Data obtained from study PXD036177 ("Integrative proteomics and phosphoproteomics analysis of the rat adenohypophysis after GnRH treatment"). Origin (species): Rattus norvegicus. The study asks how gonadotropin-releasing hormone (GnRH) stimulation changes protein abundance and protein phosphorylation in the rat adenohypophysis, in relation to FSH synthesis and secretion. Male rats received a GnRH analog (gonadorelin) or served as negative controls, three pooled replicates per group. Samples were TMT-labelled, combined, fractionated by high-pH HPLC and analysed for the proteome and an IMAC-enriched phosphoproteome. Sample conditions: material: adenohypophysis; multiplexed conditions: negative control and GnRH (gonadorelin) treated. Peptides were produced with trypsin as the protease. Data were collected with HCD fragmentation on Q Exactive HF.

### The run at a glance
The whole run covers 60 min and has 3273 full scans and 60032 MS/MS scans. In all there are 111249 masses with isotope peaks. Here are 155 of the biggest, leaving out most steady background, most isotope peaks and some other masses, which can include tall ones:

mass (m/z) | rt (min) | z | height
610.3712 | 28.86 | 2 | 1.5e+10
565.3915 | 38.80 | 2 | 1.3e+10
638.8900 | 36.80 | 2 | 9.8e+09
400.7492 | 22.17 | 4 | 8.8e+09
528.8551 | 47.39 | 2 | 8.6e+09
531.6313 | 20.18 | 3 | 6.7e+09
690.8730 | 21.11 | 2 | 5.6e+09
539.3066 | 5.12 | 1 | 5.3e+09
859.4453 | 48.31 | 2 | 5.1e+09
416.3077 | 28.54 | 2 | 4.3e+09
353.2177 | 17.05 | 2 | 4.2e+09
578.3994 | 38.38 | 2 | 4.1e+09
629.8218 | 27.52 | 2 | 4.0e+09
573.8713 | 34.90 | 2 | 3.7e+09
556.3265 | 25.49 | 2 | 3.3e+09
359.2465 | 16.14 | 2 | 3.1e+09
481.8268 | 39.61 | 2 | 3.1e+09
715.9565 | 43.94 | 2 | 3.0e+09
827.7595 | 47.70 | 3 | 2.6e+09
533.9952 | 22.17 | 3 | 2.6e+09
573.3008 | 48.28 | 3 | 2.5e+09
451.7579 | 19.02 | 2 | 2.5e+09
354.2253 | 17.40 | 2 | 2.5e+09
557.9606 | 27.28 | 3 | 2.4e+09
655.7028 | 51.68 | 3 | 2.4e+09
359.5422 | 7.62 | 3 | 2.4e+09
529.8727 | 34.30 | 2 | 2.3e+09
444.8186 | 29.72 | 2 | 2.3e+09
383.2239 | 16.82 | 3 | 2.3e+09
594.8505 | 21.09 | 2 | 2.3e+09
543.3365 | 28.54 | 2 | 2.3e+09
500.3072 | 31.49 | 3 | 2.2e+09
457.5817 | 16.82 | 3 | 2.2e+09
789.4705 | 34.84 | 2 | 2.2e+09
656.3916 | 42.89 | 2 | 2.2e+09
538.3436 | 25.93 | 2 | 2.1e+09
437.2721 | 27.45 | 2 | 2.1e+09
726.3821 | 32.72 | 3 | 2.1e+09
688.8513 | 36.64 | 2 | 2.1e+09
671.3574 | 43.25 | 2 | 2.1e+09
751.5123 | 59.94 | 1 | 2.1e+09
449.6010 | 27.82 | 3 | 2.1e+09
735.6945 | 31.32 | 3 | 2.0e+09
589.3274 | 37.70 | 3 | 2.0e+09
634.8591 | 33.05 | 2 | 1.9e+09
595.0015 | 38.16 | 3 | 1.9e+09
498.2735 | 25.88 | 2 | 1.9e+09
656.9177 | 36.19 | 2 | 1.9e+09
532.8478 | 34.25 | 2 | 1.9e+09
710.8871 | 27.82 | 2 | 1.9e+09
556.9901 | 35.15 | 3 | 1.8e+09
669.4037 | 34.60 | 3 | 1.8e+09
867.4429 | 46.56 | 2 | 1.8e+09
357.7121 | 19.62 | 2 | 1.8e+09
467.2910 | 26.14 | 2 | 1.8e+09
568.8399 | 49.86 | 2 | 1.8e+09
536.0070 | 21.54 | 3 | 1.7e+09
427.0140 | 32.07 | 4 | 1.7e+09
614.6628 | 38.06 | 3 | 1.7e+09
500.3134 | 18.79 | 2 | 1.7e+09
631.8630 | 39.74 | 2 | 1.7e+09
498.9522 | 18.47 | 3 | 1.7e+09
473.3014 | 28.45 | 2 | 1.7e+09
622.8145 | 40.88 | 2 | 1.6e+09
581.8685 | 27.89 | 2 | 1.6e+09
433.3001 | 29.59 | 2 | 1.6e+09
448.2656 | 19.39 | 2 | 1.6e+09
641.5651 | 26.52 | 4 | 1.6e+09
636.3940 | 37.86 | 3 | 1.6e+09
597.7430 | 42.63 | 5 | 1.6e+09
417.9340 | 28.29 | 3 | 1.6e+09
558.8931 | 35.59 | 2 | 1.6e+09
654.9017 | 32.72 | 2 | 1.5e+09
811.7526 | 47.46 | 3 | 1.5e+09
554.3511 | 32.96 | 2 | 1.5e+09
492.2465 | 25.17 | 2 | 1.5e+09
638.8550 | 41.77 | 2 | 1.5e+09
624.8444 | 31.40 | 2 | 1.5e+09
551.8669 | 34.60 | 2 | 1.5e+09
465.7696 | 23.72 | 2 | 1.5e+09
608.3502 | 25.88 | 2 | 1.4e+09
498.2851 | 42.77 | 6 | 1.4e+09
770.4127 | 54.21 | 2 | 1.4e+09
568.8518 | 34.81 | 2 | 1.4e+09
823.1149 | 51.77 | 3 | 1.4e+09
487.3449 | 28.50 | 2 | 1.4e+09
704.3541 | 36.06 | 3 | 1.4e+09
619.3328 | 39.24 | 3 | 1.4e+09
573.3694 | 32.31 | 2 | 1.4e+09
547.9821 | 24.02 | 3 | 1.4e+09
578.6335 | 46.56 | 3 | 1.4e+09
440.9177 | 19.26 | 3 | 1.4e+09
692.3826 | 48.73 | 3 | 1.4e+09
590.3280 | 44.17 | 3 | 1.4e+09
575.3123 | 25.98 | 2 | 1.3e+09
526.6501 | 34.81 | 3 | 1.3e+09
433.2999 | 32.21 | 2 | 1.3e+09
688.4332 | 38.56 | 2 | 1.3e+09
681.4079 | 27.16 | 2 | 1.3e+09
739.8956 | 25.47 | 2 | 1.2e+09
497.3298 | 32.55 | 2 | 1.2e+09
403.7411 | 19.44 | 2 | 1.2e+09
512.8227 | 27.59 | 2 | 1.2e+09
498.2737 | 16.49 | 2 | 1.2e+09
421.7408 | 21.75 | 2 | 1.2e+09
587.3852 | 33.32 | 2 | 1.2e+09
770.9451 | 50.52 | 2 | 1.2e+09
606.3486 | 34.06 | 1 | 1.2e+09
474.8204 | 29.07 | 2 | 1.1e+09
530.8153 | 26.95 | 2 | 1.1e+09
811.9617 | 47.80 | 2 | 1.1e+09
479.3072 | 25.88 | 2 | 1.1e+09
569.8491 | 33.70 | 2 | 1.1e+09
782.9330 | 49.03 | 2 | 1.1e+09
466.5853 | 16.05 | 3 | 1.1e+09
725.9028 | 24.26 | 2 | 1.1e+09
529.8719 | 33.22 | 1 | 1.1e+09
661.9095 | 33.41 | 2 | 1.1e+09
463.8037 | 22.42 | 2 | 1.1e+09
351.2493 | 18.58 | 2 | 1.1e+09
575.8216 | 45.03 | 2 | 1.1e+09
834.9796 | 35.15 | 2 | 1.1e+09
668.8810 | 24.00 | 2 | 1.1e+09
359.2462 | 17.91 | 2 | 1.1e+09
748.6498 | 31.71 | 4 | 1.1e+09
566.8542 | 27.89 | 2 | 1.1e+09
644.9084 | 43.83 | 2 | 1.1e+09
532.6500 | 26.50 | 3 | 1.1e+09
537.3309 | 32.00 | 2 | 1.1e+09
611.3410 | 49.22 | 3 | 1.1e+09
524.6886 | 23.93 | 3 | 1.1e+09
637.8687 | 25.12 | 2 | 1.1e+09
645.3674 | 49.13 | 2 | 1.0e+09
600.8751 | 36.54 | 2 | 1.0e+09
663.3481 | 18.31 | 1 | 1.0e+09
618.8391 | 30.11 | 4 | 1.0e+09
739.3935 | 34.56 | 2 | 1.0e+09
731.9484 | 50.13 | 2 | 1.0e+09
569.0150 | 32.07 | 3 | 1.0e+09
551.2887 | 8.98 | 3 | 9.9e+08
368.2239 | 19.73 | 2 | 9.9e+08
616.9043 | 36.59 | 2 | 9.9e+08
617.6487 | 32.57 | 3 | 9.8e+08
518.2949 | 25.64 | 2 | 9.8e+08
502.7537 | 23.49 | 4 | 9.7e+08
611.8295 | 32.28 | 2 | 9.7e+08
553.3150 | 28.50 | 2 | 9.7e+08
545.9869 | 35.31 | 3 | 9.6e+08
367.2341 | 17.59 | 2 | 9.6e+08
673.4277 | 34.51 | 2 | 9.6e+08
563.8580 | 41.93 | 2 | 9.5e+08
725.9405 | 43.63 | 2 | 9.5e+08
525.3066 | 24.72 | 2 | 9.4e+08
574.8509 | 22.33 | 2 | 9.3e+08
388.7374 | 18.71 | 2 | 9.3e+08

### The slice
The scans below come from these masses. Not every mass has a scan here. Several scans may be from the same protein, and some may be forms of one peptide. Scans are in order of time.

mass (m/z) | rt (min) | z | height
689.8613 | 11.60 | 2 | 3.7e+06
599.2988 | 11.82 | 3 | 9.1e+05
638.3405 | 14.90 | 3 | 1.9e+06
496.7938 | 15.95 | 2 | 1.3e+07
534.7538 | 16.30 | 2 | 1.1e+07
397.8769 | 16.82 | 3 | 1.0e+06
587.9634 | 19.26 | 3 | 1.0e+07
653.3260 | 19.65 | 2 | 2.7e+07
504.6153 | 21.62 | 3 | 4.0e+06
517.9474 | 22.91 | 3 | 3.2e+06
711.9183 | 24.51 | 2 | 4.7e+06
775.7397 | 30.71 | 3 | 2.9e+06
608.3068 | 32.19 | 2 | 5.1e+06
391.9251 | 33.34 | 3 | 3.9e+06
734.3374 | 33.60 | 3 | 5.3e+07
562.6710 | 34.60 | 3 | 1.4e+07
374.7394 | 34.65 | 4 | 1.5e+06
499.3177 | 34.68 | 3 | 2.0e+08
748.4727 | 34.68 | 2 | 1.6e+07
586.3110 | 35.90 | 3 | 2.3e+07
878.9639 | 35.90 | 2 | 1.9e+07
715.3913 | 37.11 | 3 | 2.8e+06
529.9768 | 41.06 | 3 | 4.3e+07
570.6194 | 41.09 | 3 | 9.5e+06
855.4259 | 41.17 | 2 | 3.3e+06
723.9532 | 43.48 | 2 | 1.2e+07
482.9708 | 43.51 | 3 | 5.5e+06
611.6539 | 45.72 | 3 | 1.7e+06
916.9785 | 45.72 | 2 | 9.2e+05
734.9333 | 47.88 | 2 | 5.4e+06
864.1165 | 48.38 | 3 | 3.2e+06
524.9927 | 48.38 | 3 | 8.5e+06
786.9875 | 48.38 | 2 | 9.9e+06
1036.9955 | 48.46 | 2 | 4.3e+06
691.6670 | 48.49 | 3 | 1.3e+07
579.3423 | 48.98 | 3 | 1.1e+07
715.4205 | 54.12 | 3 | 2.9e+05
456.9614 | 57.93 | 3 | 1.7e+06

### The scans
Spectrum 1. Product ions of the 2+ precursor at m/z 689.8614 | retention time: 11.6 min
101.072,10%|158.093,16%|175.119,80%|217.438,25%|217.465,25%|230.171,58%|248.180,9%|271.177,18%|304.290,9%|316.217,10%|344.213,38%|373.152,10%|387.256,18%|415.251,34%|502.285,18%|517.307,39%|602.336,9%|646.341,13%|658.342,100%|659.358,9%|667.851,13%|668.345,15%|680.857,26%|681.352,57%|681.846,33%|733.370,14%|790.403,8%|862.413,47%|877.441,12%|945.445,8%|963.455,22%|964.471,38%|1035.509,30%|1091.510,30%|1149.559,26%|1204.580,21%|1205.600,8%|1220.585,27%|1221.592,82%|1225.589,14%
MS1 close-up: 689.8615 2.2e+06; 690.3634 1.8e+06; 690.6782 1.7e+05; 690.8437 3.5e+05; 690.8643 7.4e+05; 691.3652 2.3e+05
Annotation: 175.119 [y1], 517.307 [y4], 790.403 [y7], 877.441 [y8], 964.471 [y9], 1035.509 [y10], 344.213 [b1], 415.251 [b2], 502.285 [b3], 646.341 [b5], 733.370 [b6], 862.413 [b7], 963.455 [b8], 1091.510 [b9], 158.093 [y1-NH3], 271.177 [y2-NH3], 945.445 [b8-H2O], 316.217 [a1], 387.256 [a2], 680.857 [precursor-H2O^2], 681.352 [precursor-NH3^2], 101.072 [imm(Q)], 230.171 [whole tag]
Suggested sequence: [+229.1629]-NASSGSETQLR, 99%
From: Nucleolar MIF4G domain-containing protein 1 (Nom1, A0A8I6AUC8)

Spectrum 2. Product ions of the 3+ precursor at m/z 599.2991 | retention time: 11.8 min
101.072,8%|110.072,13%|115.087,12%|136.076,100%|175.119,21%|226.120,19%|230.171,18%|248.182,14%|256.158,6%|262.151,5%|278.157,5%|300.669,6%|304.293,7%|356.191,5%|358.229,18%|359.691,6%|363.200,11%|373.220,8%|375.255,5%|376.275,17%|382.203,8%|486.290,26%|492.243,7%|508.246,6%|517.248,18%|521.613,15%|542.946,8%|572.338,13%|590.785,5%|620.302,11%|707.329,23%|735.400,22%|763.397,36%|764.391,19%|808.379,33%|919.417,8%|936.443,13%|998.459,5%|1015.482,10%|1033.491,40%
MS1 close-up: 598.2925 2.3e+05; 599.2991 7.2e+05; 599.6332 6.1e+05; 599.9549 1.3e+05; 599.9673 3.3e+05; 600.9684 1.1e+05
Annotation: 175.119 [y1], 262.151 [y2], 363.200 [y3], 492.243 [y4], 620.302 [y5], 707.329 [y6], 808.379 [y7], 936.443 [y8], 1033.491 [y9], 517.248 [y9^2], 358.229 [b1], 486.290 [b2], 763.397 [b4], 919.417 [y8-NH3], 1015.482 [y9-H2O], 508.246 [y9-H2O^2], 572.338 [a3], 735.400 [a4], 226.120 [internal-PQ], 101.072 [imm(Q)], 136.076 [imm(Y)], 230.171 [whole tag]
Suggested sequence: [+229.1629]-QQNYPQTSQETSR, 99%
From: Retinoic acid induced 1 (Rai1, A0A0G2K4G0)

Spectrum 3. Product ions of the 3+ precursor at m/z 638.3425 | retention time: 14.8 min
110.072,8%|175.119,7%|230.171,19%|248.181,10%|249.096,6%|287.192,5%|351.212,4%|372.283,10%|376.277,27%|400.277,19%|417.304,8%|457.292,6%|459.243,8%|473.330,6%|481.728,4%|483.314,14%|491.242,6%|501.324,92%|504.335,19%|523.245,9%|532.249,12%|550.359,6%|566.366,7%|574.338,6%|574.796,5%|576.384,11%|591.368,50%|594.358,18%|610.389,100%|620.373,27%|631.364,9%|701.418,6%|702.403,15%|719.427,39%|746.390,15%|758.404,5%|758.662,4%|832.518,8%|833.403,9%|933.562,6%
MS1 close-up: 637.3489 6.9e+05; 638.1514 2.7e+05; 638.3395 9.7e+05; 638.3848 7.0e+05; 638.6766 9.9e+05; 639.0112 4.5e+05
Annotation: 376.277 [y1], 504.335 [y2], 591.368 [y3], 719.427 [y4], 832.518 [y5], 933.562 [y6], 631.364 [b4], 746.390 [b5], 574.338 [y3-NH3], 701.418 [y4-H2O], 702.403 [y4-NH3], 351.212 [y4-H2O^2], 481.728 [b7-H2O^2], 532.249 [b8-H2O^2], 230.171 [whole tag]
Suggested sequence: K[+229.1629]GTDDSM[+15.9949]TLQSQK[+229.1629], 70%; [+229.1629]-KGTDDSM[+15.9949]TLQSQK[+229.1629], 30%
From: 18 kDa Sin3-associated polypeptide (Sap18, A0ABK0LBN4)

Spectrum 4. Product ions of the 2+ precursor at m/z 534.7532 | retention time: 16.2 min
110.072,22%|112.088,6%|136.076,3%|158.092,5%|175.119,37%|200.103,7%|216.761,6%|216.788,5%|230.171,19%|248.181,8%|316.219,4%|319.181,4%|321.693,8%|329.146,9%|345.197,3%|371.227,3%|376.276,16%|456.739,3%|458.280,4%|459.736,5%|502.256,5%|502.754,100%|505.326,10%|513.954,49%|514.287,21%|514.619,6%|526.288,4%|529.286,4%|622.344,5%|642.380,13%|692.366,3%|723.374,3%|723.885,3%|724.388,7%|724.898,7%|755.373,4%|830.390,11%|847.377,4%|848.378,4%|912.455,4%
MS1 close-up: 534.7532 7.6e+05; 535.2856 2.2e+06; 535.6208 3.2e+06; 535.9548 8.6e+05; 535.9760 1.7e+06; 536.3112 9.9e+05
Annotation: -
Suggested sequence: unknown

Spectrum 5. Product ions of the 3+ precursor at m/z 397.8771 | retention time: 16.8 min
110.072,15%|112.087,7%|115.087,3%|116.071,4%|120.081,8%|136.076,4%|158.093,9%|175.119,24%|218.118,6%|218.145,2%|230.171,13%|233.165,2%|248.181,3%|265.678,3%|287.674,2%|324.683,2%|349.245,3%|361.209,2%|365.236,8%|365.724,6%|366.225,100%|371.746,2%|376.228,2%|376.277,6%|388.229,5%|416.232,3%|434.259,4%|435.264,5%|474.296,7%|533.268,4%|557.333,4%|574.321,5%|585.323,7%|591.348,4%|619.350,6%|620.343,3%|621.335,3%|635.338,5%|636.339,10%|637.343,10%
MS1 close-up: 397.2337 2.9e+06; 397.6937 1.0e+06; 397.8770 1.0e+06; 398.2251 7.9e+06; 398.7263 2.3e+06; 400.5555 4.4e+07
Annotation: -
Suggested sequence: none found

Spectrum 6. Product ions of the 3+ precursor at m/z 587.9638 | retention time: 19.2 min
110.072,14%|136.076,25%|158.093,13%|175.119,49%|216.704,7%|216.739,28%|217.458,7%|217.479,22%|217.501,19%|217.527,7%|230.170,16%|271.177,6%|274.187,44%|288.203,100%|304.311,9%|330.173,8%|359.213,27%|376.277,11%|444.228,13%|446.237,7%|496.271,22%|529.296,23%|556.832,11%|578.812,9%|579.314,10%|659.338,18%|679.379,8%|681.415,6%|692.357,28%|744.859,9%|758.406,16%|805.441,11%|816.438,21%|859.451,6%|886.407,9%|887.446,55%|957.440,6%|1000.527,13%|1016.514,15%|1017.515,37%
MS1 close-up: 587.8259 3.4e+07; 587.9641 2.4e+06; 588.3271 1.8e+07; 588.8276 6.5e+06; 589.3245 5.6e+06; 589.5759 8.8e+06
Annotation: 175.119 [y1], 274.187 [y2], 446.237 [y4], 886.407 [y8], 957.440 [y9], 529.296 [b3], 692.357 [b4], 805.441 [b5], 158.093 [y1-NH3], 859.451 [b6-NH3], 110.072 [imm(H)], 136.076 [imm(Y)], 230.170 [whole tag]
Suggested sequence: [+229.1629]-NANYLATSHDGDVR, 99%
From: WD repeat domain 59 (Wdr59, A0A8I6G9F8)

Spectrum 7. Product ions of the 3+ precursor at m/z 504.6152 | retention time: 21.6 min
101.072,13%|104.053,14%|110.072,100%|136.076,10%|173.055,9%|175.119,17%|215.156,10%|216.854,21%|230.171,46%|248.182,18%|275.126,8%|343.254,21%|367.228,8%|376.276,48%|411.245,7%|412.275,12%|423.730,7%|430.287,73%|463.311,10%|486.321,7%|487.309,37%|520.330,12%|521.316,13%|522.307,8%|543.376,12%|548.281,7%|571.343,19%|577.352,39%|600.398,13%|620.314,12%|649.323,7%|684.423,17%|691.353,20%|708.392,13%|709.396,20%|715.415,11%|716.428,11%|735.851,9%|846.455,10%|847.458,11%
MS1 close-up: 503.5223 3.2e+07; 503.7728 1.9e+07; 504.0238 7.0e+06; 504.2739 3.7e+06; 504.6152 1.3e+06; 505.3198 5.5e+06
Annotation: 175.119 [y1], 620.314 [y5], 691.353 [y6], 571.343 [b3], 684.423 [b4], 411.245 [b5^2], 101.072 [imm(Q)], 110.072 [imm(H)], 136.076 [imm(Y)], 230.171 [whole tag]
Suggested sequence: [+229.1629]-VQNLHAYQPGR, 99%
From: Retinoic acid induced 1 (Rai1, A0A0G2K4G0)
Likely also present: [+229.1629]-LSIGDGQQHHMGGSK[+229.1629], charge 4, m/z 503.27; its peaks: 376.276 [y1], 430.287 [b2], 463.311 [y2], 520.330 [y3], 577.352 [y4], 708.392 [y5], 715.415 [b5]

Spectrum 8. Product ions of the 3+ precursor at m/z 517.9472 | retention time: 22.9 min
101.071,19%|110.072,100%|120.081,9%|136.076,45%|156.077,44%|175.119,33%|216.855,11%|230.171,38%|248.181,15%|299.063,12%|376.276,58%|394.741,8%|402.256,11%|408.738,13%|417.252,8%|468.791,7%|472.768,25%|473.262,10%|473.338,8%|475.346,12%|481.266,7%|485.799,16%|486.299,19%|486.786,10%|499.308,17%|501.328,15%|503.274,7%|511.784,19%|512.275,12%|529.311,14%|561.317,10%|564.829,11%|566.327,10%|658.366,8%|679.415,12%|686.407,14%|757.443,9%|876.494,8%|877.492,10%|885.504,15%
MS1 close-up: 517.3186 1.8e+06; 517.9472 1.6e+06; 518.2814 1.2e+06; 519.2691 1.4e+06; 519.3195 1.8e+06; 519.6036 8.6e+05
Annotation: 156.077 [y1], 402.256 [b2], 501.328 [b3], 686.407 [b5], 757.443 [b6], 885.504 [b7], 511.784 [b8^2], 561.317 [b9^2], 503.274 [b8-NH3^2], 512.275 [precursor-NH3^3], 101.071 [imm(Q)], 110.072 [imm(H)], 120.081 [imm(F)], 230.171 [whole tag]
Suggested sequence: [+229.1629]-ATVQGAQHVFQH, 99%
From: Bleomycin hydrolase (Blmh, P70645)

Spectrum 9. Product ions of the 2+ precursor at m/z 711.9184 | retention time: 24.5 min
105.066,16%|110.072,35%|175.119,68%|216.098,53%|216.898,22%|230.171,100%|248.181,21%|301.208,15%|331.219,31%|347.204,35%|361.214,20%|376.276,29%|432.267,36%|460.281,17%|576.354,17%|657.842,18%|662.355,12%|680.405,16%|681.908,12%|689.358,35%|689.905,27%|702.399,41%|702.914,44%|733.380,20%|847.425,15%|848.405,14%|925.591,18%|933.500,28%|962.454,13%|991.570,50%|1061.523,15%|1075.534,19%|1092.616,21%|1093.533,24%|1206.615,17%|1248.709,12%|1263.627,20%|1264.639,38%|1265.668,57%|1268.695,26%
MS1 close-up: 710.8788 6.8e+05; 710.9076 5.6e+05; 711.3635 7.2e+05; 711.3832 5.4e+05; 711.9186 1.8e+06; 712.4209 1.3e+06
Annotation: 175.119 [y1], 991.570 [y9], 1092.616 [y10], 331.219 [b1], 432.267 [b2], 925.591 [b7], 1248.709 [b10], 702.914 [precursor-H2O^2], 110.072 [imm(H)], 230.171 [whole tag]
Suggested sequence: [+229.1629]-TTPVLLAHGER, 55%; anything else, 45%
From: 26S proteasome non-ATPase regulatory subunit 2 (Psmd2, Q4FZT9), if the peptide is right

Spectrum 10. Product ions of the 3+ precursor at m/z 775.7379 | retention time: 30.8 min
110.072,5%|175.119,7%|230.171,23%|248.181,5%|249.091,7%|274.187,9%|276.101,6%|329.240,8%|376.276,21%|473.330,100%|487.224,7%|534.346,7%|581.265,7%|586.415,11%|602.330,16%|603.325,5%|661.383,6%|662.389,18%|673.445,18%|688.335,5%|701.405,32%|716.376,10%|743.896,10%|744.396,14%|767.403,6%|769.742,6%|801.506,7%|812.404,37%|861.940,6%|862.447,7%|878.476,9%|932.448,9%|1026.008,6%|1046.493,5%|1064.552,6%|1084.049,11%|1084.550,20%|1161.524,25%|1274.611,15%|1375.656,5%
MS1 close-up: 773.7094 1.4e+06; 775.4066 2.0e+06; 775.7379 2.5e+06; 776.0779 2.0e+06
Annotation: 376.276 [y1], 473.330 [y2], 586.415 [y3], 673.445 [y4], 801.506 [y5], 602.330 [b4], 716.376 [b5], 932.448 [b7], 1046.493 [b8], 1161.524 [b9], 1274.611 [b10], 1375.656 [b11], 249.091 [internal-TM[+15.9949]], 276.101 [internal-M[+15.9949]Q], 230.171 [whole tag]
Suggested sequence: [+229.1629]-AATENSENDITM[+15.9949]QSLPK[+229.1629] selected as M+2, 99%
From: Transcriptional regulator ATRX (Atrx, A0A8I6GFB1)

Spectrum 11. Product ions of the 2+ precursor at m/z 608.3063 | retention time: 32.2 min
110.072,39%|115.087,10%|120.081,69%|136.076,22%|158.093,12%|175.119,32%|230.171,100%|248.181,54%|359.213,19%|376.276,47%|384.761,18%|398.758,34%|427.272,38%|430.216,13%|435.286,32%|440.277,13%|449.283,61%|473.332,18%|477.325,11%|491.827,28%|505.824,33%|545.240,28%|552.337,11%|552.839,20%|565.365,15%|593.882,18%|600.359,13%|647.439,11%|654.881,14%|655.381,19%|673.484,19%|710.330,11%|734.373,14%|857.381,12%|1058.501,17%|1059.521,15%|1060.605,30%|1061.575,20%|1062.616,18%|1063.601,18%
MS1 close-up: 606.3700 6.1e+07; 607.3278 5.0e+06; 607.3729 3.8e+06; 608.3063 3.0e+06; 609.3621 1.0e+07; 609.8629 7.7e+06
Annotation: 175.119 [y1], 710.330 [y6], 359.213 [b1], 734.373 [b4], 158.093 [y1-NH3], 120.081 [imm(F)], 136.076 [imm(Y)], 230.171 [whole tag]
Suggested sequence: [+229.1629]-EFPMYSGR, 98%
From: All-trans-retinol 13,14-reductase (Retsat, A0ABK0LTG2)

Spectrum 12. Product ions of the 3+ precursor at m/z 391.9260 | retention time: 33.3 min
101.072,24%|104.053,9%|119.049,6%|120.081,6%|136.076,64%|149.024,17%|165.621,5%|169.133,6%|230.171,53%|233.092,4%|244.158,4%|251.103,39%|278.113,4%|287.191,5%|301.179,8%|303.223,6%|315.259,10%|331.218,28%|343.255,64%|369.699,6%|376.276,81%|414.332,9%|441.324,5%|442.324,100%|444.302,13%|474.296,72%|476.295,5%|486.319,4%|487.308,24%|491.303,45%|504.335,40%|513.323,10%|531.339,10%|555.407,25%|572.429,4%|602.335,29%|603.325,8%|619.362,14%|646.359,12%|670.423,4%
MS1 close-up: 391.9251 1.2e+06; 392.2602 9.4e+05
Annotation: 376.276 [y1], 244.158 [y5^3], 343.255 [b1], 444.302 [b2], 531.339 [b3], 513.323 [b3-H2O], 315.259 [a1], 230.171 [whole tag]
Suggested sequence: [+229.1629]-ITSPGLK[+229.1629], 35%; [+229.1629]-VILDGAK[+229.1629], 15%; anything else, 50%
From: Retinoic acid induced 1 (Rai1, A0A0G2K4G0), if the peptide is right

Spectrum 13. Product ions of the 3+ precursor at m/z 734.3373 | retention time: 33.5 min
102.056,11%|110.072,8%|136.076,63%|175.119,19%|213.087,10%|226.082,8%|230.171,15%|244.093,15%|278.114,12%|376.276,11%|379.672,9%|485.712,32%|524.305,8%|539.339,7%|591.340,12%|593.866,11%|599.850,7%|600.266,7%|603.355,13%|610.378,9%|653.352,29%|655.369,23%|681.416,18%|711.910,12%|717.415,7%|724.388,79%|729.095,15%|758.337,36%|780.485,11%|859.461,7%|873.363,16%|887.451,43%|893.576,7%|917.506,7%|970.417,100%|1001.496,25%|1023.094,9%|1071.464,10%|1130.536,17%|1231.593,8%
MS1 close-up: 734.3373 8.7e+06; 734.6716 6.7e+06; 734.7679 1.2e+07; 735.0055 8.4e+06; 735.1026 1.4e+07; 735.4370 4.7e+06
Annotation: 175.119 [y1], 600.266 [y4], 758.337 [y6], 379.672 [y6^2], 873.363 [y7], 970.417 [y8], 485.712 [y8^2], 1071.464 [y9], 524.305 [b2], 653.352 [b3], 724.388 [b4], 887.451 [b5], 1001.496 [b6], 1130.536 [b7], 1231.593 [b8], 859.461 [a5], 213.087 [internal-PD], 226.082 [internal-NE-H2O], 244.093 [internal-NE], 278.114 [internal-YN], 102.056 [imm(E)], 110.072 [imm(H)], 136.076 [imm(Y)], 230.171 [whole tag]
Suggested sequence: [+229.1629]-FFEAYNETPDGTQC[+57.0215]HR, 99%
From: NADH dehydrogenase [ubiquinone] 1 alpha subcomplex subunit 11 (Ndufa11, Q80W89)

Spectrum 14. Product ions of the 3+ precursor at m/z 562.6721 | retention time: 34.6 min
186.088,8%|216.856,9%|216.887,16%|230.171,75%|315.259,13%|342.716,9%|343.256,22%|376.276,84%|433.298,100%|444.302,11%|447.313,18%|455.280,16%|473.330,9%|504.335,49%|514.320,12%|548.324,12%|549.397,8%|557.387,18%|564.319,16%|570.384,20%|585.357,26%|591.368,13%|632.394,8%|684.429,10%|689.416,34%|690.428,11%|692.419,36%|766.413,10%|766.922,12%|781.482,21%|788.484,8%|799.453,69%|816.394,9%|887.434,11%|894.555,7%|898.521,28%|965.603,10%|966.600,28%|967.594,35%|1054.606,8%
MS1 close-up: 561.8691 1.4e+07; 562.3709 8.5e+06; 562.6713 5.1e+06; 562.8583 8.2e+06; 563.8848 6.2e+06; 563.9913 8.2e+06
Annotation: 376.276 [y1], 433.298 [y2], 504.335 [y3], 632.394 [y4], 689.416 [y5], 788.484 [y6], 514.320 [b3], 585.357 [b4], 684.429 [b5], 799.453 [b6], 898.521 [b7], 1054.606 [b9], 186.088 [internal-GQ], 230.171 [whole tag]
Suggested sequence: [+229.1629]-VGQAVDVVGQAGK[+229.1629], 99%
From: 26S proteasome non-ATPase regulatory subunit 2 (Psmd2, Q4FZT9)

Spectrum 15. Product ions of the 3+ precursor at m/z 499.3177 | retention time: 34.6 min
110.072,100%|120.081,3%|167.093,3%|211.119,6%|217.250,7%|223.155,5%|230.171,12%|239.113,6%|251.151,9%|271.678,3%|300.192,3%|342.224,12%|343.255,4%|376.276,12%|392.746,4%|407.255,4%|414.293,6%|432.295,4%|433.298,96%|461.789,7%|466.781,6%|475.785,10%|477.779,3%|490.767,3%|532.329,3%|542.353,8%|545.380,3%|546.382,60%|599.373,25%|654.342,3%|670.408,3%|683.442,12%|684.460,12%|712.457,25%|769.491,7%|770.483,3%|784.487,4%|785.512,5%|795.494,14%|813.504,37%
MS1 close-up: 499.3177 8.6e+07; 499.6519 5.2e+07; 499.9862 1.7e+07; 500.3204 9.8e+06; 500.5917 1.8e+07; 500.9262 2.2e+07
Annotation: 376.276 [y1], 433.298 [y2], 546.382 [y3], 683.442 [y4], 342.224 [y4^2], 784.487 [y5], 392.746 [y5^2], 343.255 [b1], 414.293 [b2], 542.353 [b3], 599.373 [b4], 712.457 [b5], 813.504 [b6], 475.785 [b7^2], 532.329 [b8^2], 795.494 [b6-H2O], 466.781 [b7-H2O^2], 684.460 [a5], 785.512 [a6], 211.119 [internal-TH-CO], 223.155 [internal-HL-CO], 239.113 [internal-TH], 251.151 [internal-HL], 110.072 [imm(H)], 230.171 [whole tag]
Suggested sequence: [+229.1629]-LAQGLTHLGK[+229.1629], 99%
From: 26S proteasome non-ATPase regulatory subunit 2 (Psmd2, Q4FZT9)

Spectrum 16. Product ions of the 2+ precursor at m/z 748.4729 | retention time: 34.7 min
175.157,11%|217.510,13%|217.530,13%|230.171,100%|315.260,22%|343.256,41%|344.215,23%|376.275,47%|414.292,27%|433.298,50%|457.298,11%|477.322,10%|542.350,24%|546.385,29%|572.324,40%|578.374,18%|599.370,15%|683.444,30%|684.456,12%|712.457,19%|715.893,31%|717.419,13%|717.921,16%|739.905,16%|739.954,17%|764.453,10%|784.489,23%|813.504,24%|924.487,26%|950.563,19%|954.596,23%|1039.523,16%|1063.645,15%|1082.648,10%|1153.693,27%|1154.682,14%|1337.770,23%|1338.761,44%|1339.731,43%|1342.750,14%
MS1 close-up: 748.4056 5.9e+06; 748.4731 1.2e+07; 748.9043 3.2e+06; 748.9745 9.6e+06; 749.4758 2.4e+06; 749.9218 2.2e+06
The same neutral mass as scan 15, in a different charge state and at about the same time. The peaks in common include scan 15's b4, b5, b6, y1, y2, y3, y4 and y5.
Annotation: 376.275 [y1], 433.298 [y2], 546.385 [y3], 683.444 [y4], 784.489 [y5], 954.596 [y7], 1082.648 [y8], 1153.693 [y9], 343.256 [b1], 414.292 [b2], 542.350 [b3], 599.370 [b4], 712.457 [b5], 813.504 [b6], 950.563 [b7], 1063.645 [b8], 315.260 [a1], 739.954 [precursor-NH3^2], 230.171 [whole tag]
Suggested sequence: [+229.1629]-LAQGLTHLGK[+229.1629], 99%
From: 26S proteasome non-ATPase regulatory subunit 2 (Psmd2, Q4FZT9)
Likely also present: [+229.1629]-NIDC[+57.0215]WTTK[+229.1629], charge 2, m/z 748.41; its peaks: 457.298 [b2], 477.322 [y2], 572.324 [b3], 578.374 [y3], 764.453 [y4], 924.487 [y5]

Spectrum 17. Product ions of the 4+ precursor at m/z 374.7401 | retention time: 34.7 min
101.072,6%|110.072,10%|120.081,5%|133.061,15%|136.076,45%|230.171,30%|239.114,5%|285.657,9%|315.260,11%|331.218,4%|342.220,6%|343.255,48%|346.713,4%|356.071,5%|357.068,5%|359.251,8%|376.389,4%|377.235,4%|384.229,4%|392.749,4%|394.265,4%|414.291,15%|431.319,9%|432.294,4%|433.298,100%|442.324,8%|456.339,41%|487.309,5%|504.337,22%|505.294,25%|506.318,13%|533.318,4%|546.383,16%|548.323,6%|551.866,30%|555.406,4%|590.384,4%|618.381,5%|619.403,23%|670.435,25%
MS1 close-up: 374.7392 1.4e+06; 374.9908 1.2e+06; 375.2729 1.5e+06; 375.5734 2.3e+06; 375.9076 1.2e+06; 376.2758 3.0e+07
Same neutral mass as scan 15, in a different charge state and at about the same time. Shared peaks include that scan's b1, b2, y2, y3 and y5^2.
Annotation: 433.298 [y2], 546.383 [y3], 392.749 [y5^2], 343.255 [b1], 414.291 [b2], 359.251 [y1-NH3], 533.318 [y8-NH3^2], 315.260 [a1], 101.072 [imm(Q)], 110.072 [imm(H)], 230.171 [whole tag]
Suggested sequence: [+229.1629]-LAQGLTHLGK[+229.1629], 99%
From: 26S proteasome non-ATPase regulatory subunit 2 (Psmd2, Q4FZT9)

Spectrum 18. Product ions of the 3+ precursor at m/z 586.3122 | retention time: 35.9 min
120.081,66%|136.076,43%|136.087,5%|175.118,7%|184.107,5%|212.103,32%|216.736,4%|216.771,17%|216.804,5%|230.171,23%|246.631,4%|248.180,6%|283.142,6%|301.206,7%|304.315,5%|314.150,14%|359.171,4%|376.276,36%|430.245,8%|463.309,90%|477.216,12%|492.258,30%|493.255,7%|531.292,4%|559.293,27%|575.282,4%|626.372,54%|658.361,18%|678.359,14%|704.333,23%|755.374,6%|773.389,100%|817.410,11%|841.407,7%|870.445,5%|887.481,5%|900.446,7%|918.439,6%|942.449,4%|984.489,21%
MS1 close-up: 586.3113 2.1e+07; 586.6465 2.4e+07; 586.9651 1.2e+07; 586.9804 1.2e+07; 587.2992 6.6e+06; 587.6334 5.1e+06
Annotation: 376.276 [y1], 463.309 [y2], 626.372 [y3], 887.481 [y5], 301.206 [b1], 430.245 [b2], 559.293 [b3], 658.361 [b4], 773.389 [b5], 870.445 [b6], 984.489 [b7], 755.374 [b5-H2O], 531.292 [a3], 184.107 [internal-PN-CO], 212.103 [internal-PN], 359.171 [internal-PNF], 120.081 [imm(F)], 136.076 [imm(Y)], 230.171 [whole tag]
Suggested sequence: [+229.1629]-AEEVDPNFYSK[+229.1629], 99%
From: Regulator of microtubule dynamics protein 1 (Rmdn1, Q4G069)
Likely also present: [+229.1629]-DTEELTYSVPYGR, charge 3, m/z 586.96; its peaks: 175.118 [y1], 492.258 [y4], 678.359 [y6], 704.333 [b4], 817.410 [b5]

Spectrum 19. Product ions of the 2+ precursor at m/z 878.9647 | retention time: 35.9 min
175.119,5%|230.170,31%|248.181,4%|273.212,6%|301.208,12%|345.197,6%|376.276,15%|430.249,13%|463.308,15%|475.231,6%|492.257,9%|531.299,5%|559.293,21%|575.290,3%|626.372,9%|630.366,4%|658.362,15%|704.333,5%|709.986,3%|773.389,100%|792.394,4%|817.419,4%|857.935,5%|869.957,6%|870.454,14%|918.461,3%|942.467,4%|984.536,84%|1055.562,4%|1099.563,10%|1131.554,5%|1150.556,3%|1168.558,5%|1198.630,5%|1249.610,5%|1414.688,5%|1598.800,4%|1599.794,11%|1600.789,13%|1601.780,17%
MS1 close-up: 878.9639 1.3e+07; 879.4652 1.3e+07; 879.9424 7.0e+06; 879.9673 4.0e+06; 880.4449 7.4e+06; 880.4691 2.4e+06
The same neutral mass as scan 18, in a different charge state and at about the same time. The peaks in common include scan 18's b1, b2, b3, b4, b5, y1, y2 and y3.
Annotation: 376.276 [y1], 463.308 [y2], 626.372 [y3], 984.536 [y6], 1099.563 [y7], 1198.630 [y8], 301.208 [b1], 430.249 [b2], 559.293 [b3], 658.362 [b4], 773.389 [b5], 1131.554 [b8], 273.212 [a1], 531.299 [a3], 630.366 [a4], 869.957 [precursor-H2O^2], 230.170 [whole tag]
Suggested sequence: [+229.1629]-AEEVDPNFYSK[+229.1629], 99%
From: Regulator of microtubule dynamics protein 1 (Rmdn1, Q4G069)
Likely also present: [+229.1629]-DTEELTYSVPYGR, charge 2, m/z 879.94; its peaks: 175.119 [y1], 492.257 [y4], 575.290 [b3], 704.333 [b4], 817.419 [b5], 918.461 [b6], 942.467 [y8], 1168.558 [b8], 1414.688 [y12]

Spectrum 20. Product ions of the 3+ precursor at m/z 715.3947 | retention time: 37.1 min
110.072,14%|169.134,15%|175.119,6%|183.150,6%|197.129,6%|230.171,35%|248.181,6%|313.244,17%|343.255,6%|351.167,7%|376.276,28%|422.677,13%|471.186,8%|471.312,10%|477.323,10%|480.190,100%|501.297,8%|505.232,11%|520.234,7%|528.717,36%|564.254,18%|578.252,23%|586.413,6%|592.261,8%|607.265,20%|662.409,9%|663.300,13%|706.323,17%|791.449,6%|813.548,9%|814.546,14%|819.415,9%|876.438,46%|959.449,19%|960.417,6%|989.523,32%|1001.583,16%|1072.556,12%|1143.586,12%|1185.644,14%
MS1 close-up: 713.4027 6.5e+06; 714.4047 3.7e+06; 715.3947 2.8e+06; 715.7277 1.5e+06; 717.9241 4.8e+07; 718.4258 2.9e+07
Annotation: 376.276 [y1], 477.323 [y2], 662.409 [y4], 791.449 [y5], 1001.583 [y7], 501.297 [y7^2], 959.449 [b7], 1072.556 [b8], 1143.586 [b9], 230.171 [whole tag]
Suggested sequence: [+229.1629]-QNTEEAGLAPLENATK[+229.1629], 90%
From: CDC16 cell division cycle 16 homolog (S. cerevisiae) (Cdc16, Q4V884)
Likely also present: [+229.1629]-C[+57.0215]DSHDDPVLGLVSGQC[+57.0215]R, charge 3, m/z 715.34; its peaks: 175.119 [y1], 505.232 [b2], 520.234 [y4], 592.261 [b3], 607.265 [y5], 819.415 [y7], 876.438 [y8], 989.523 [y9], 1185.644 [y11]

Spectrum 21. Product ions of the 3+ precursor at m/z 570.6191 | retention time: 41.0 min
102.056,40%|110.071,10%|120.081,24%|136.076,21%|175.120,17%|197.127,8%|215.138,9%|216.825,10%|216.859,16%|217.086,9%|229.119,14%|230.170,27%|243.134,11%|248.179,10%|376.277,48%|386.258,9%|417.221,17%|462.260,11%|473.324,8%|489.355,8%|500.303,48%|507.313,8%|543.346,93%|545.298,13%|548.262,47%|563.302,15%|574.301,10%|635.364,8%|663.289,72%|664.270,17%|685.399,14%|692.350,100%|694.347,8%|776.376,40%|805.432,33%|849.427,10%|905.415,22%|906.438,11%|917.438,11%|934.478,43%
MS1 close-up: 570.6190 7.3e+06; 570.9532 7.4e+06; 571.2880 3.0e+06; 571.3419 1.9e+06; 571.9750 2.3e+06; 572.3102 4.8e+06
Annotation: 175.120 [y1], 417.221 [y3], 548.262 [y4], 663.289 [y5], 776.376 [y6], 905.415 [y7], 462.260 [b2], 563.302 [b3], 692.350 [b4], 805.432 [b5], 934.478 [b6], 545.298 [b3-H2O], 215.138 [internal-EL-CO], 229.119 [internal-ID], 243.134 [internal-EL], 102.056 [imm(E)], 230.170 [whole tag]
Suggested sequence: [+229.1629]-TMTELEIDMNQR, 99%
From: Ubiquitin carboxyl-terminal hydrolase (Usp5, A6ILL7)

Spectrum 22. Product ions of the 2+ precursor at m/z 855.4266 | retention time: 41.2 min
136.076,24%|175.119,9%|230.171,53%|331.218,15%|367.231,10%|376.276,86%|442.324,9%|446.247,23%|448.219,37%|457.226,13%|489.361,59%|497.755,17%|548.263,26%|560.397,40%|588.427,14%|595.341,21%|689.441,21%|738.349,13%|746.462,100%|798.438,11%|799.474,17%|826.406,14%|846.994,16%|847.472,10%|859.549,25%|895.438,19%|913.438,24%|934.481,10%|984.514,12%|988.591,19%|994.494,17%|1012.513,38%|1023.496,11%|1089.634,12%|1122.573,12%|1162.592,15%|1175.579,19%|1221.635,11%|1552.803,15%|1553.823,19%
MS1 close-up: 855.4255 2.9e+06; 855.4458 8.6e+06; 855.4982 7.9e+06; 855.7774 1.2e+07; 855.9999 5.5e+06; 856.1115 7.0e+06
The same neutral mass as scan 21, at another charge and at about the same time. Shared peaks include scan 21's b6, y1 and y4.
Annotation: 175.119 [y1], 548.263 [y4], 331.218 [b1], 934.481 [b6], 1162.592 [b8], 230.171 [whole tag]
Suggested sequence: [+229.1629]-TMTELEIDMNQR, 90%
From: Ubiquitin carboxyl-terminal hydrolase (Usp5, A6ILL7)
Likely also present: [+229.1629]-HIDC[+57.0215]ASVYGNETEIGEALK[+229.1629], charge 3, m/z 855.44; its peaks: 376.276 [y1], 489.361 [y2], 560.397 [y3], 595.341 [b3], 689.441 [y4], 746.462 [y5], 826.406 [b5], 859.549 [y6], 913.438 [b6], 988.591 [y7], 1012.513 [b7], 1089.634 [y8], 1175.579 [b8], 1552.803 [y12]

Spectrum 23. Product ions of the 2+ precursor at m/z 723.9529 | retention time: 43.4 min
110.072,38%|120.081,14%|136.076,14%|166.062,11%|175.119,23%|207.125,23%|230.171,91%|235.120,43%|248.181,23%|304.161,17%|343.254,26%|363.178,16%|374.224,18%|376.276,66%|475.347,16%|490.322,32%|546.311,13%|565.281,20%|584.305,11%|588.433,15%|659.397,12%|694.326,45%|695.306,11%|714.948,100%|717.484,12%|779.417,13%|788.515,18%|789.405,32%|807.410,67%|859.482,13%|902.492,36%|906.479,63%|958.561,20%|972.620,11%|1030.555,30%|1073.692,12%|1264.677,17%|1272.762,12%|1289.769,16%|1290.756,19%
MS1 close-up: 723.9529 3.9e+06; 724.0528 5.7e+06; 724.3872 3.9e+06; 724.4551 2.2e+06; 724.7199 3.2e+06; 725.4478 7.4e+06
Annotation: 376.276 [y1], 588.433 [y3], 717.484 [y4], 788.515 [y5], 546.311 [b3], 659.397 [b4], 859.482 [b6], 958.561 [b7], 714.948 [precursor-H2O^2], 230.171 [whole tag]
Suggested sequence: [+229.1629]-TQSLAEVLK[+229.1629], 99%
From: All-trans-retinol 13,14-reductase (Retsat, A0ABK0LTG2)

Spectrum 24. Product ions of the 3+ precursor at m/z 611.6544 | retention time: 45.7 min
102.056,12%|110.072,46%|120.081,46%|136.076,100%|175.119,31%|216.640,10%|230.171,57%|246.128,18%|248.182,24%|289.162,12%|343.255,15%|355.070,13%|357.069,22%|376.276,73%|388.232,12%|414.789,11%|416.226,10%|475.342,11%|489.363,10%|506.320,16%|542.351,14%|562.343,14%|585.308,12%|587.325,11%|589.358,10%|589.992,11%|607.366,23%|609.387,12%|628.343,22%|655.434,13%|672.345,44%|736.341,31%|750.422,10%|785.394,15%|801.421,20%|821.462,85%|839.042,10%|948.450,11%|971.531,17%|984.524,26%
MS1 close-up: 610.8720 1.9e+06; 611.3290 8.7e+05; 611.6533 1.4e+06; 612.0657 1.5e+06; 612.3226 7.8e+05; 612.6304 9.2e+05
Annotation: 175.119 [y1], 289.162 [y3], 388.232 [y4], 736.341 [y7], 343.255 [b1], 506.320 [b2], 607.366 [b3], 821.462 [b5], 984.524 [b6], 585.308 [y6-CH4SO], 672.345 [y7-CH4SO], 589.358 [b3-H2O], 136.076 [imm(Y)], 230.171 [whole tag]
Suggested sequence: [+229.1629]-LYTVDYLSNM[+15.9949]VGGR, 99%
From: Bleomycin hydrolase (Blmh, P70645)

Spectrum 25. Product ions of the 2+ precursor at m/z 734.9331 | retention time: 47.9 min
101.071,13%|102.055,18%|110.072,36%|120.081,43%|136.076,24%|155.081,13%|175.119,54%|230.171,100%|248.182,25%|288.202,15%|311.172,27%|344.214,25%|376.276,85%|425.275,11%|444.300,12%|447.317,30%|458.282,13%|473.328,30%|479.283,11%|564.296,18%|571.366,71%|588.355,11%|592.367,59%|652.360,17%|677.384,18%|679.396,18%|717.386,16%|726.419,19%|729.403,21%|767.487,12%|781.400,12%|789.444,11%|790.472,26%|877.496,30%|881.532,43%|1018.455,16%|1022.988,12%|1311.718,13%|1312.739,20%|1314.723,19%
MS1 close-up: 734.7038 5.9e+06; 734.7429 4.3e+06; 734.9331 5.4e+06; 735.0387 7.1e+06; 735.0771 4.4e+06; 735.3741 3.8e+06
Annotation: -
Suggested sequence: unknown

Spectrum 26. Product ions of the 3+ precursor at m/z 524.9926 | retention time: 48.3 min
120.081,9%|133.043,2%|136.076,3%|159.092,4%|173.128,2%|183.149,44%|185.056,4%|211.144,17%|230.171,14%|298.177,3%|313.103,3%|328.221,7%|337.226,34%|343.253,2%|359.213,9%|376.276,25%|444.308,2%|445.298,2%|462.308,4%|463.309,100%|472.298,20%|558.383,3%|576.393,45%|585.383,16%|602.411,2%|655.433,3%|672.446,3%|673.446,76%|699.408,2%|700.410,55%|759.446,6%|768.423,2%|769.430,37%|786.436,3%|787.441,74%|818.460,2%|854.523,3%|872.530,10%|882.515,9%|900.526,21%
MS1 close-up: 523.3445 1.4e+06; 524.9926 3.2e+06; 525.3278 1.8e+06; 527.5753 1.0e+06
Annotation: 376.276 [y1], 463.309 [y2], 576.393 [y3], 673.446 [y4], 337.226 [y4^2], 359.213 [b1], 472.298 [b2], 585.383 [b3], 700.410 [b4], 787.441 [b5], 900.526 [b6], 445.298 [y2-H2O], 558.383 [y3-H2O], 655.433 [y4-H2O], 328.221 [y4-H2O^2], 769.430 [b5-H2O], 882.515 [b6-H2O], 444.308 [a2], 759.446 [a5], 872.530 [a6], 183.149 [internal-LP-CO], 211.144 [internal-LP], 298.177 [internal-SLP], 230.171 [whole tag]
Suggested sequence: [+229.1629]-ELLDSLPLSK[+229.1629], 99%
From: CDC16 cell division cycle 16 homolog (S. cerevisiae) (Cdc16, Q4V884)

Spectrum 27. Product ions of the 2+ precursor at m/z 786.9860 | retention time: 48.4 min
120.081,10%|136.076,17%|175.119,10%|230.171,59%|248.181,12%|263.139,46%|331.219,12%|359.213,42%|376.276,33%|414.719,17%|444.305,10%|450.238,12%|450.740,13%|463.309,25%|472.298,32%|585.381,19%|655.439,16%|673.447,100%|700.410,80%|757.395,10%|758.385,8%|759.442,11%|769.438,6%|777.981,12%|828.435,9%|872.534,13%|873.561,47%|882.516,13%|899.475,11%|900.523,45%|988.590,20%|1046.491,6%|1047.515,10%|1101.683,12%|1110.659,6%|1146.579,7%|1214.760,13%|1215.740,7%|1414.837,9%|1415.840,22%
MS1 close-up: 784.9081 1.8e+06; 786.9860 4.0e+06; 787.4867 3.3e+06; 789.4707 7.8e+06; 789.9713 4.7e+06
The same neutral mass as scan 26, in a different charge state and at about the same time. The peaks in common include that scan's b1, b2, b3, b4, b6, y1, y2 and y4.
Annotation: 376.276 [y1], 463.309 [y2], 673.447 [y4], 873.561 [y6], 988.590 [y7], 1101.683 [y8], 1214.760 [y9], 359.213 [b1], 472.298 [b2], 585.381 [b3], 700.410 [b4], 900.523 [b6], 1110.659 [b8], 655.439 [y4-H2O], 769.438 [b5-H2O], 882.516 [b6-H2O], 331.219 [a1], 444.305 [a2], 872.534 [a6], 777.981 [precursor-H2O^2], 230.171 [whole tag]
Suggested sequence: [+229.1629]-ELLDSLPLSK[+229.1629], 99%
From: CDC16 cell division cycle 16 homolog (S. cerevisiae) (Cdc16, Q4V884)

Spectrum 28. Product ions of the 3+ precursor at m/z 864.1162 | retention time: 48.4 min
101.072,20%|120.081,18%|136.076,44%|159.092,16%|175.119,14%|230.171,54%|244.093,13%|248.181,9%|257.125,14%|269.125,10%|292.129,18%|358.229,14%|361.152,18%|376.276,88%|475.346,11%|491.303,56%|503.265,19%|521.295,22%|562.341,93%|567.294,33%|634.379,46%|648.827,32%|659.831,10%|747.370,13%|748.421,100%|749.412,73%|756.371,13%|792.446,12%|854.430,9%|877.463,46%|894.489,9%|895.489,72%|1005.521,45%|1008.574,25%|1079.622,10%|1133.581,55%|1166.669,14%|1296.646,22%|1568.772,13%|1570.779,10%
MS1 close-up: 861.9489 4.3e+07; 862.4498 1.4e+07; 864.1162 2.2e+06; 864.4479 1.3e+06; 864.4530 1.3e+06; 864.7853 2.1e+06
Annotation: 376.276 [y1], 491.303 [y2], 562.341 [y3], 748.421 [y4], 895.489 [y5], 1008.574 [y6], 358.229 [b1], 521.295 [b2], 634.379 [b3], 749.412 [b4], 877.463 [b5], 1005.521 [b6], 1133.581 [b7], 1296.646 [b8], 244.093 [internal-DQ], 257.125 [internal-QQ], 292.129 [internal-QY], 101.072 [imm(Q)], 120.081 [imm(F)], 136.076 [imm(Y)], 159.092 [imm(W)], 230.171 [whole tag]
Suggested sequence: [+229.1629]-QYLDQQQYQSALFWADK[+229.1629], 99%
From: CDC16 cell division cycle 16 homolog (S. cerevisiae) (Cdc16, Q4V884)

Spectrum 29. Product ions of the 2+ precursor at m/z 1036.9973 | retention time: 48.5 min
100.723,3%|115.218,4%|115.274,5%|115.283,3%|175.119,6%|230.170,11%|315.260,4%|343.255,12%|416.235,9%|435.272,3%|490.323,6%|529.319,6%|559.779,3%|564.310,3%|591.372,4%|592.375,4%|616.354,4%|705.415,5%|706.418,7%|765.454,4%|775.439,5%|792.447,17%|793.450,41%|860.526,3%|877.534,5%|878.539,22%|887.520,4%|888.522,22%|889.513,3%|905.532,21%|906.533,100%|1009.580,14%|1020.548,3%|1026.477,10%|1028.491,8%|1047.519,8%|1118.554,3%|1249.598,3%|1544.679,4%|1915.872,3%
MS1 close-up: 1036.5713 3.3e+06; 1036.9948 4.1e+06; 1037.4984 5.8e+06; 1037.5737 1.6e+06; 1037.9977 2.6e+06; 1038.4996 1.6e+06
Annotation: 175.119 [y1], 435.272 [y3], 564.310 [y4], 1026.477 [y8], 1544.679 [y13], 416.235 [b2], 529.319 [b3], 616.354 [b4], 1047.519 [b8], 1118.554 [b9], 1249.598 [b10], 1028.491 [precursor-NH3^2], 230.170 [whole tag]
Suggested sequence: [+229.1629]-GEISSTQDAMMEEIFR, 99%
From: Bleomycin hydrolase (Blmh, P70645)

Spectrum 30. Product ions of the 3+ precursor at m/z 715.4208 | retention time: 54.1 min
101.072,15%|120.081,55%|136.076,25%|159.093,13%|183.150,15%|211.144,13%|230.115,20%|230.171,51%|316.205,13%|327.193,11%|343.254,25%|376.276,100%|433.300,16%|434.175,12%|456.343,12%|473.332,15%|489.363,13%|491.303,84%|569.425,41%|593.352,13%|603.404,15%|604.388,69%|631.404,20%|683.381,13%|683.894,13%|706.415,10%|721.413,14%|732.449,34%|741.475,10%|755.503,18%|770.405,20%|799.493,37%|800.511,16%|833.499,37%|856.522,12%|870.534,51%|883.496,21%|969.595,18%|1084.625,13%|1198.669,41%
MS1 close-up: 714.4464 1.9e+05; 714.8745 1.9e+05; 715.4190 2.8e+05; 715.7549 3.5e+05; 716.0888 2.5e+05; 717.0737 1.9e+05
Annotation: 376.276 [y1], 491.303 [y2], 604.388 [y3], 732.449 [y4], 833.499 [y5], 343.254 [b1], 456.343 [b2], 569.425 [b3], 755.503 [b4], 870.534 [b5], 969.595 [b6], 1084.625 [b7], 1198.669 [b9], 230.115 [internal-TQ], 101.072 [imm(Q)], 159.093 [imm(W)], 230.171 [whole tag]
Suggested sequence: [+229.1629]-ILLWDVDGGLTQIDK[+229.1629], 99%
From: 26S proteasome non-ATPase regulatory subunit 2 (Psmd2, Q4FZT9)

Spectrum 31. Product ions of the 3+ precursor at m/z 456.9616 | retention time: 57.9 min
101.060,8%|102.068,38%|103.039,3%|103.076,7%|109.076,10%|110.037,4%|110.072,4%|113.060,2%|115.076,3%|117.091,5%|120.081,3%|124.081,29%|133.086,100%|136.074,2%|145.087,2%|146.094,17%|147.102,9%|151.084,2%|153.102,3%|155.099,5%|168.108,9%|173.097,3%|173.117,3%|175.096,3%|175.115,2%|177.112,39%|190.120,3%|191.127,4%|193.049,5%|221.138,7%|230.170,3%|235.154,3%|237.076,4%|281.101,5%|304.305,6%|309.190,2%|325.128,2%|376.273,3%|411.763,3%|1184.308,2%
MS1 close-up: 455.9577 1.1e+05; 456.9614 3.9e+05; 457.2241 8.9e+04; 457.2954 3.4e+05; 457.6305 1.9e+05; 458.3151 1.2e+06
Annotation: -
Suggested sequence: no confident match

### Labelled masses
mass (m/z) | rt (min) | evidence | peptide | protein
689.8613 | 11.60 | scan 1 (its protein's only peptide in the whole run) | [+229.1629]-NASSGSETQLR | Nom1 (rests on one peptide)
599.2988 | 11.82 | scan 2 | [+229.1629]-QQNYPQTSQETSR | Rai1
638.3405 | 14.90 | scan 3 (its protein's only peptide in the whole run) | K[+229.1629]GTDDSM[+15.9949]TLQSQK[+229.1629] (site uncertain) | Sap18 (rests on one peptide)
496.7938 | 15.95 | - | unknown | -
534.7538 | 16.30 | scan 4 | unknown | -
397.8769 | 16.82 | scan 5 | unknown | -
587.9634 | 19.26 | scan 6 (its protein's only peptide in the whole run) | [+229.1629]-NANYLATSHDGDVR | Wdr59 (rests on one peptide)
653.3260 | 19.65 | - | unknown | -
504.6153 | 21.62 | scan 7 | [+229.1629]-VQNLHAYQPGR | Rai1
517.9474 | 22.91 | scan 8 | [+229.1629]-ATVQGAQHVFQH | Blmh
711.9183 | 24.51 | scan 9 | [+229.1629]-TTPVLLAHGER (uncertain) | Psmd2, if the peptide is right
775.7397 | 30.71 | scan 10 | [+229.1629]-AATENSENDITM[+15.9949]QSLPK[+229.1629] selected as M+2 | Atrx
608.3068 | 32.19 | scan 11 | [+229.1629]-EFPMYSGR | Retsat
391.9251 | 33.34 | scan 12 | [+229.1629]-ITSPGLK[+229.1629] (only a guess) | Rai1, if the peptide is right
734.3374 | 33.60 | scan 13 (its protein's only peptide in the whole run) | [+229.1629]-FFEAYNETPDGTQC[+57.0215]HR | Ndufa11 (rests on one peptide)
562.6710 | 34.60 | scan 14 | [+229.1629]-VGQAVDVVGQAGK[+229.1629] | Psmd2
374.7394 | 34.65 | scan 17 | [+229.1629]-LAQGLTHLGK[+229.1629] | Psmd2
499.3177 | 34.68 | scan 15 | [+229.1629]-LAQGLTHLGK[+229.1629] | Psmd2
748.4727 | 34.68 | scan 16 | [+229.1629]-LAQGLTHLGK[+229.1629] | Psmd2
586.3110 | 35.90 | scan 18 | [+229.1629]-AEEVDPNFYSK[+229.1629] | Rmdn1
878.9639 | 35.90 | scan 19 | [+229.1629]-AEEVDPNFYSK[+229.1629] | Rmdn1
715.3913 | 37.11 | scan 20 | [+229.1629]-QNTEEAGLAPLENATK[+229.1629] | Cdc16
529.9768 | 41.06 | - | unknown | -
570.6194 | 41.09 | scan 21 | [+229.1629]-TMTELEIDMNQR | Usp5
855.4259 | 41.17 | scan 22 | [+229.1629]-TMTELEIDMNQR | Usp5
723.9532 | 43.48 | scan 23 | [+229.1629]-TQSLAEVLK[+229.1629] | Retsat
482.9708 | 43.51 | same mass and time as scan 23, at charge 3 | [+229.1629]-TQSLAEVLK[+229.1629] | Retsat
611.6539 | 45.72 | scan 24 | [+229.1629]-LYTVDYLSNM[+15.9949]VGGR | Blmh
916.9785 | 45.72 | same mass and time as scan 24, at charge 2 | [+229.1629]-LYTVDYLSNM[+15.9949]VGGR | Blmh
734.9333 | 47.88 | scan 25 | unknown | -
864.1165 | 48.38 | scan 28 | [+229.1629]-QYLDQQQYQSALFWADK[+229.1629] | Cdc16
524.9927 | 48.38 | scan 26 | [+229.1629]-ELLDSLPLSK[+229.1629] | Cdc16
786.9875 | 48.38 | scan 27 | [+229.1629]-ELLDSLPLSK[+229.1629] | Cdc16
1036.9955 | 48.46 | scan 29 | [+229.1629]-GEISSTQDAMMEEIFR | Blmh
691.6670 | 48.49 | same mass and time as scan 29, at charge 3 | [+229.1629]-GEISSTQDAMMEEIFR | Blmh
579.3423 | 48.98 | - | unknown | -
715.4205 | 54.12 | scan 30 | [+229.1629]-ILLWDVDGGLTQIDK[+229.1629] | Psmd2
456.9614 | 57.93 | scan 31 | unknown | -

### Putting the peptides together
- Scans 2 and 7: 2 peptides of Retinoic acid induced 1 (Rai1, A0A0G2K4G0). These scans cover residues 14-26 and 255-265 of its 1887 residues. Scan 12 may belong here too.
- Scans 8, 24 and 29: 3 peptides of Bleomycin hydrolase (Blmh, P70645). These scans cover residues 44-55, 203-218 and 283-296 of its 454 residues.
- Scans 11 and 23: 2 peptides of All-trans-retinol 13,14-reductase (Retsat, A0ABK0LTG2). These scans cover residues 165-172 and 238-246 of its 625 residues.
- Scans 14, 15, 16, 17 and 30: 3 peptides of 26S proteasome non-ATPase regulatory subunit 2 (Psmd2, Q4FZT9). These scans cover residues 417-431, 764-773 and 846-858 of its 908 residues. Scan 9 may belong here too.
- Scans 20, 26, 27 and 28: 3 peptides of CDC16 cell division cycle 16 homolog (S. cerevisiae) (Cdc16, Q4V884). These scans cover residues 12-28, 183-192 and 573-588 of its 620 residues.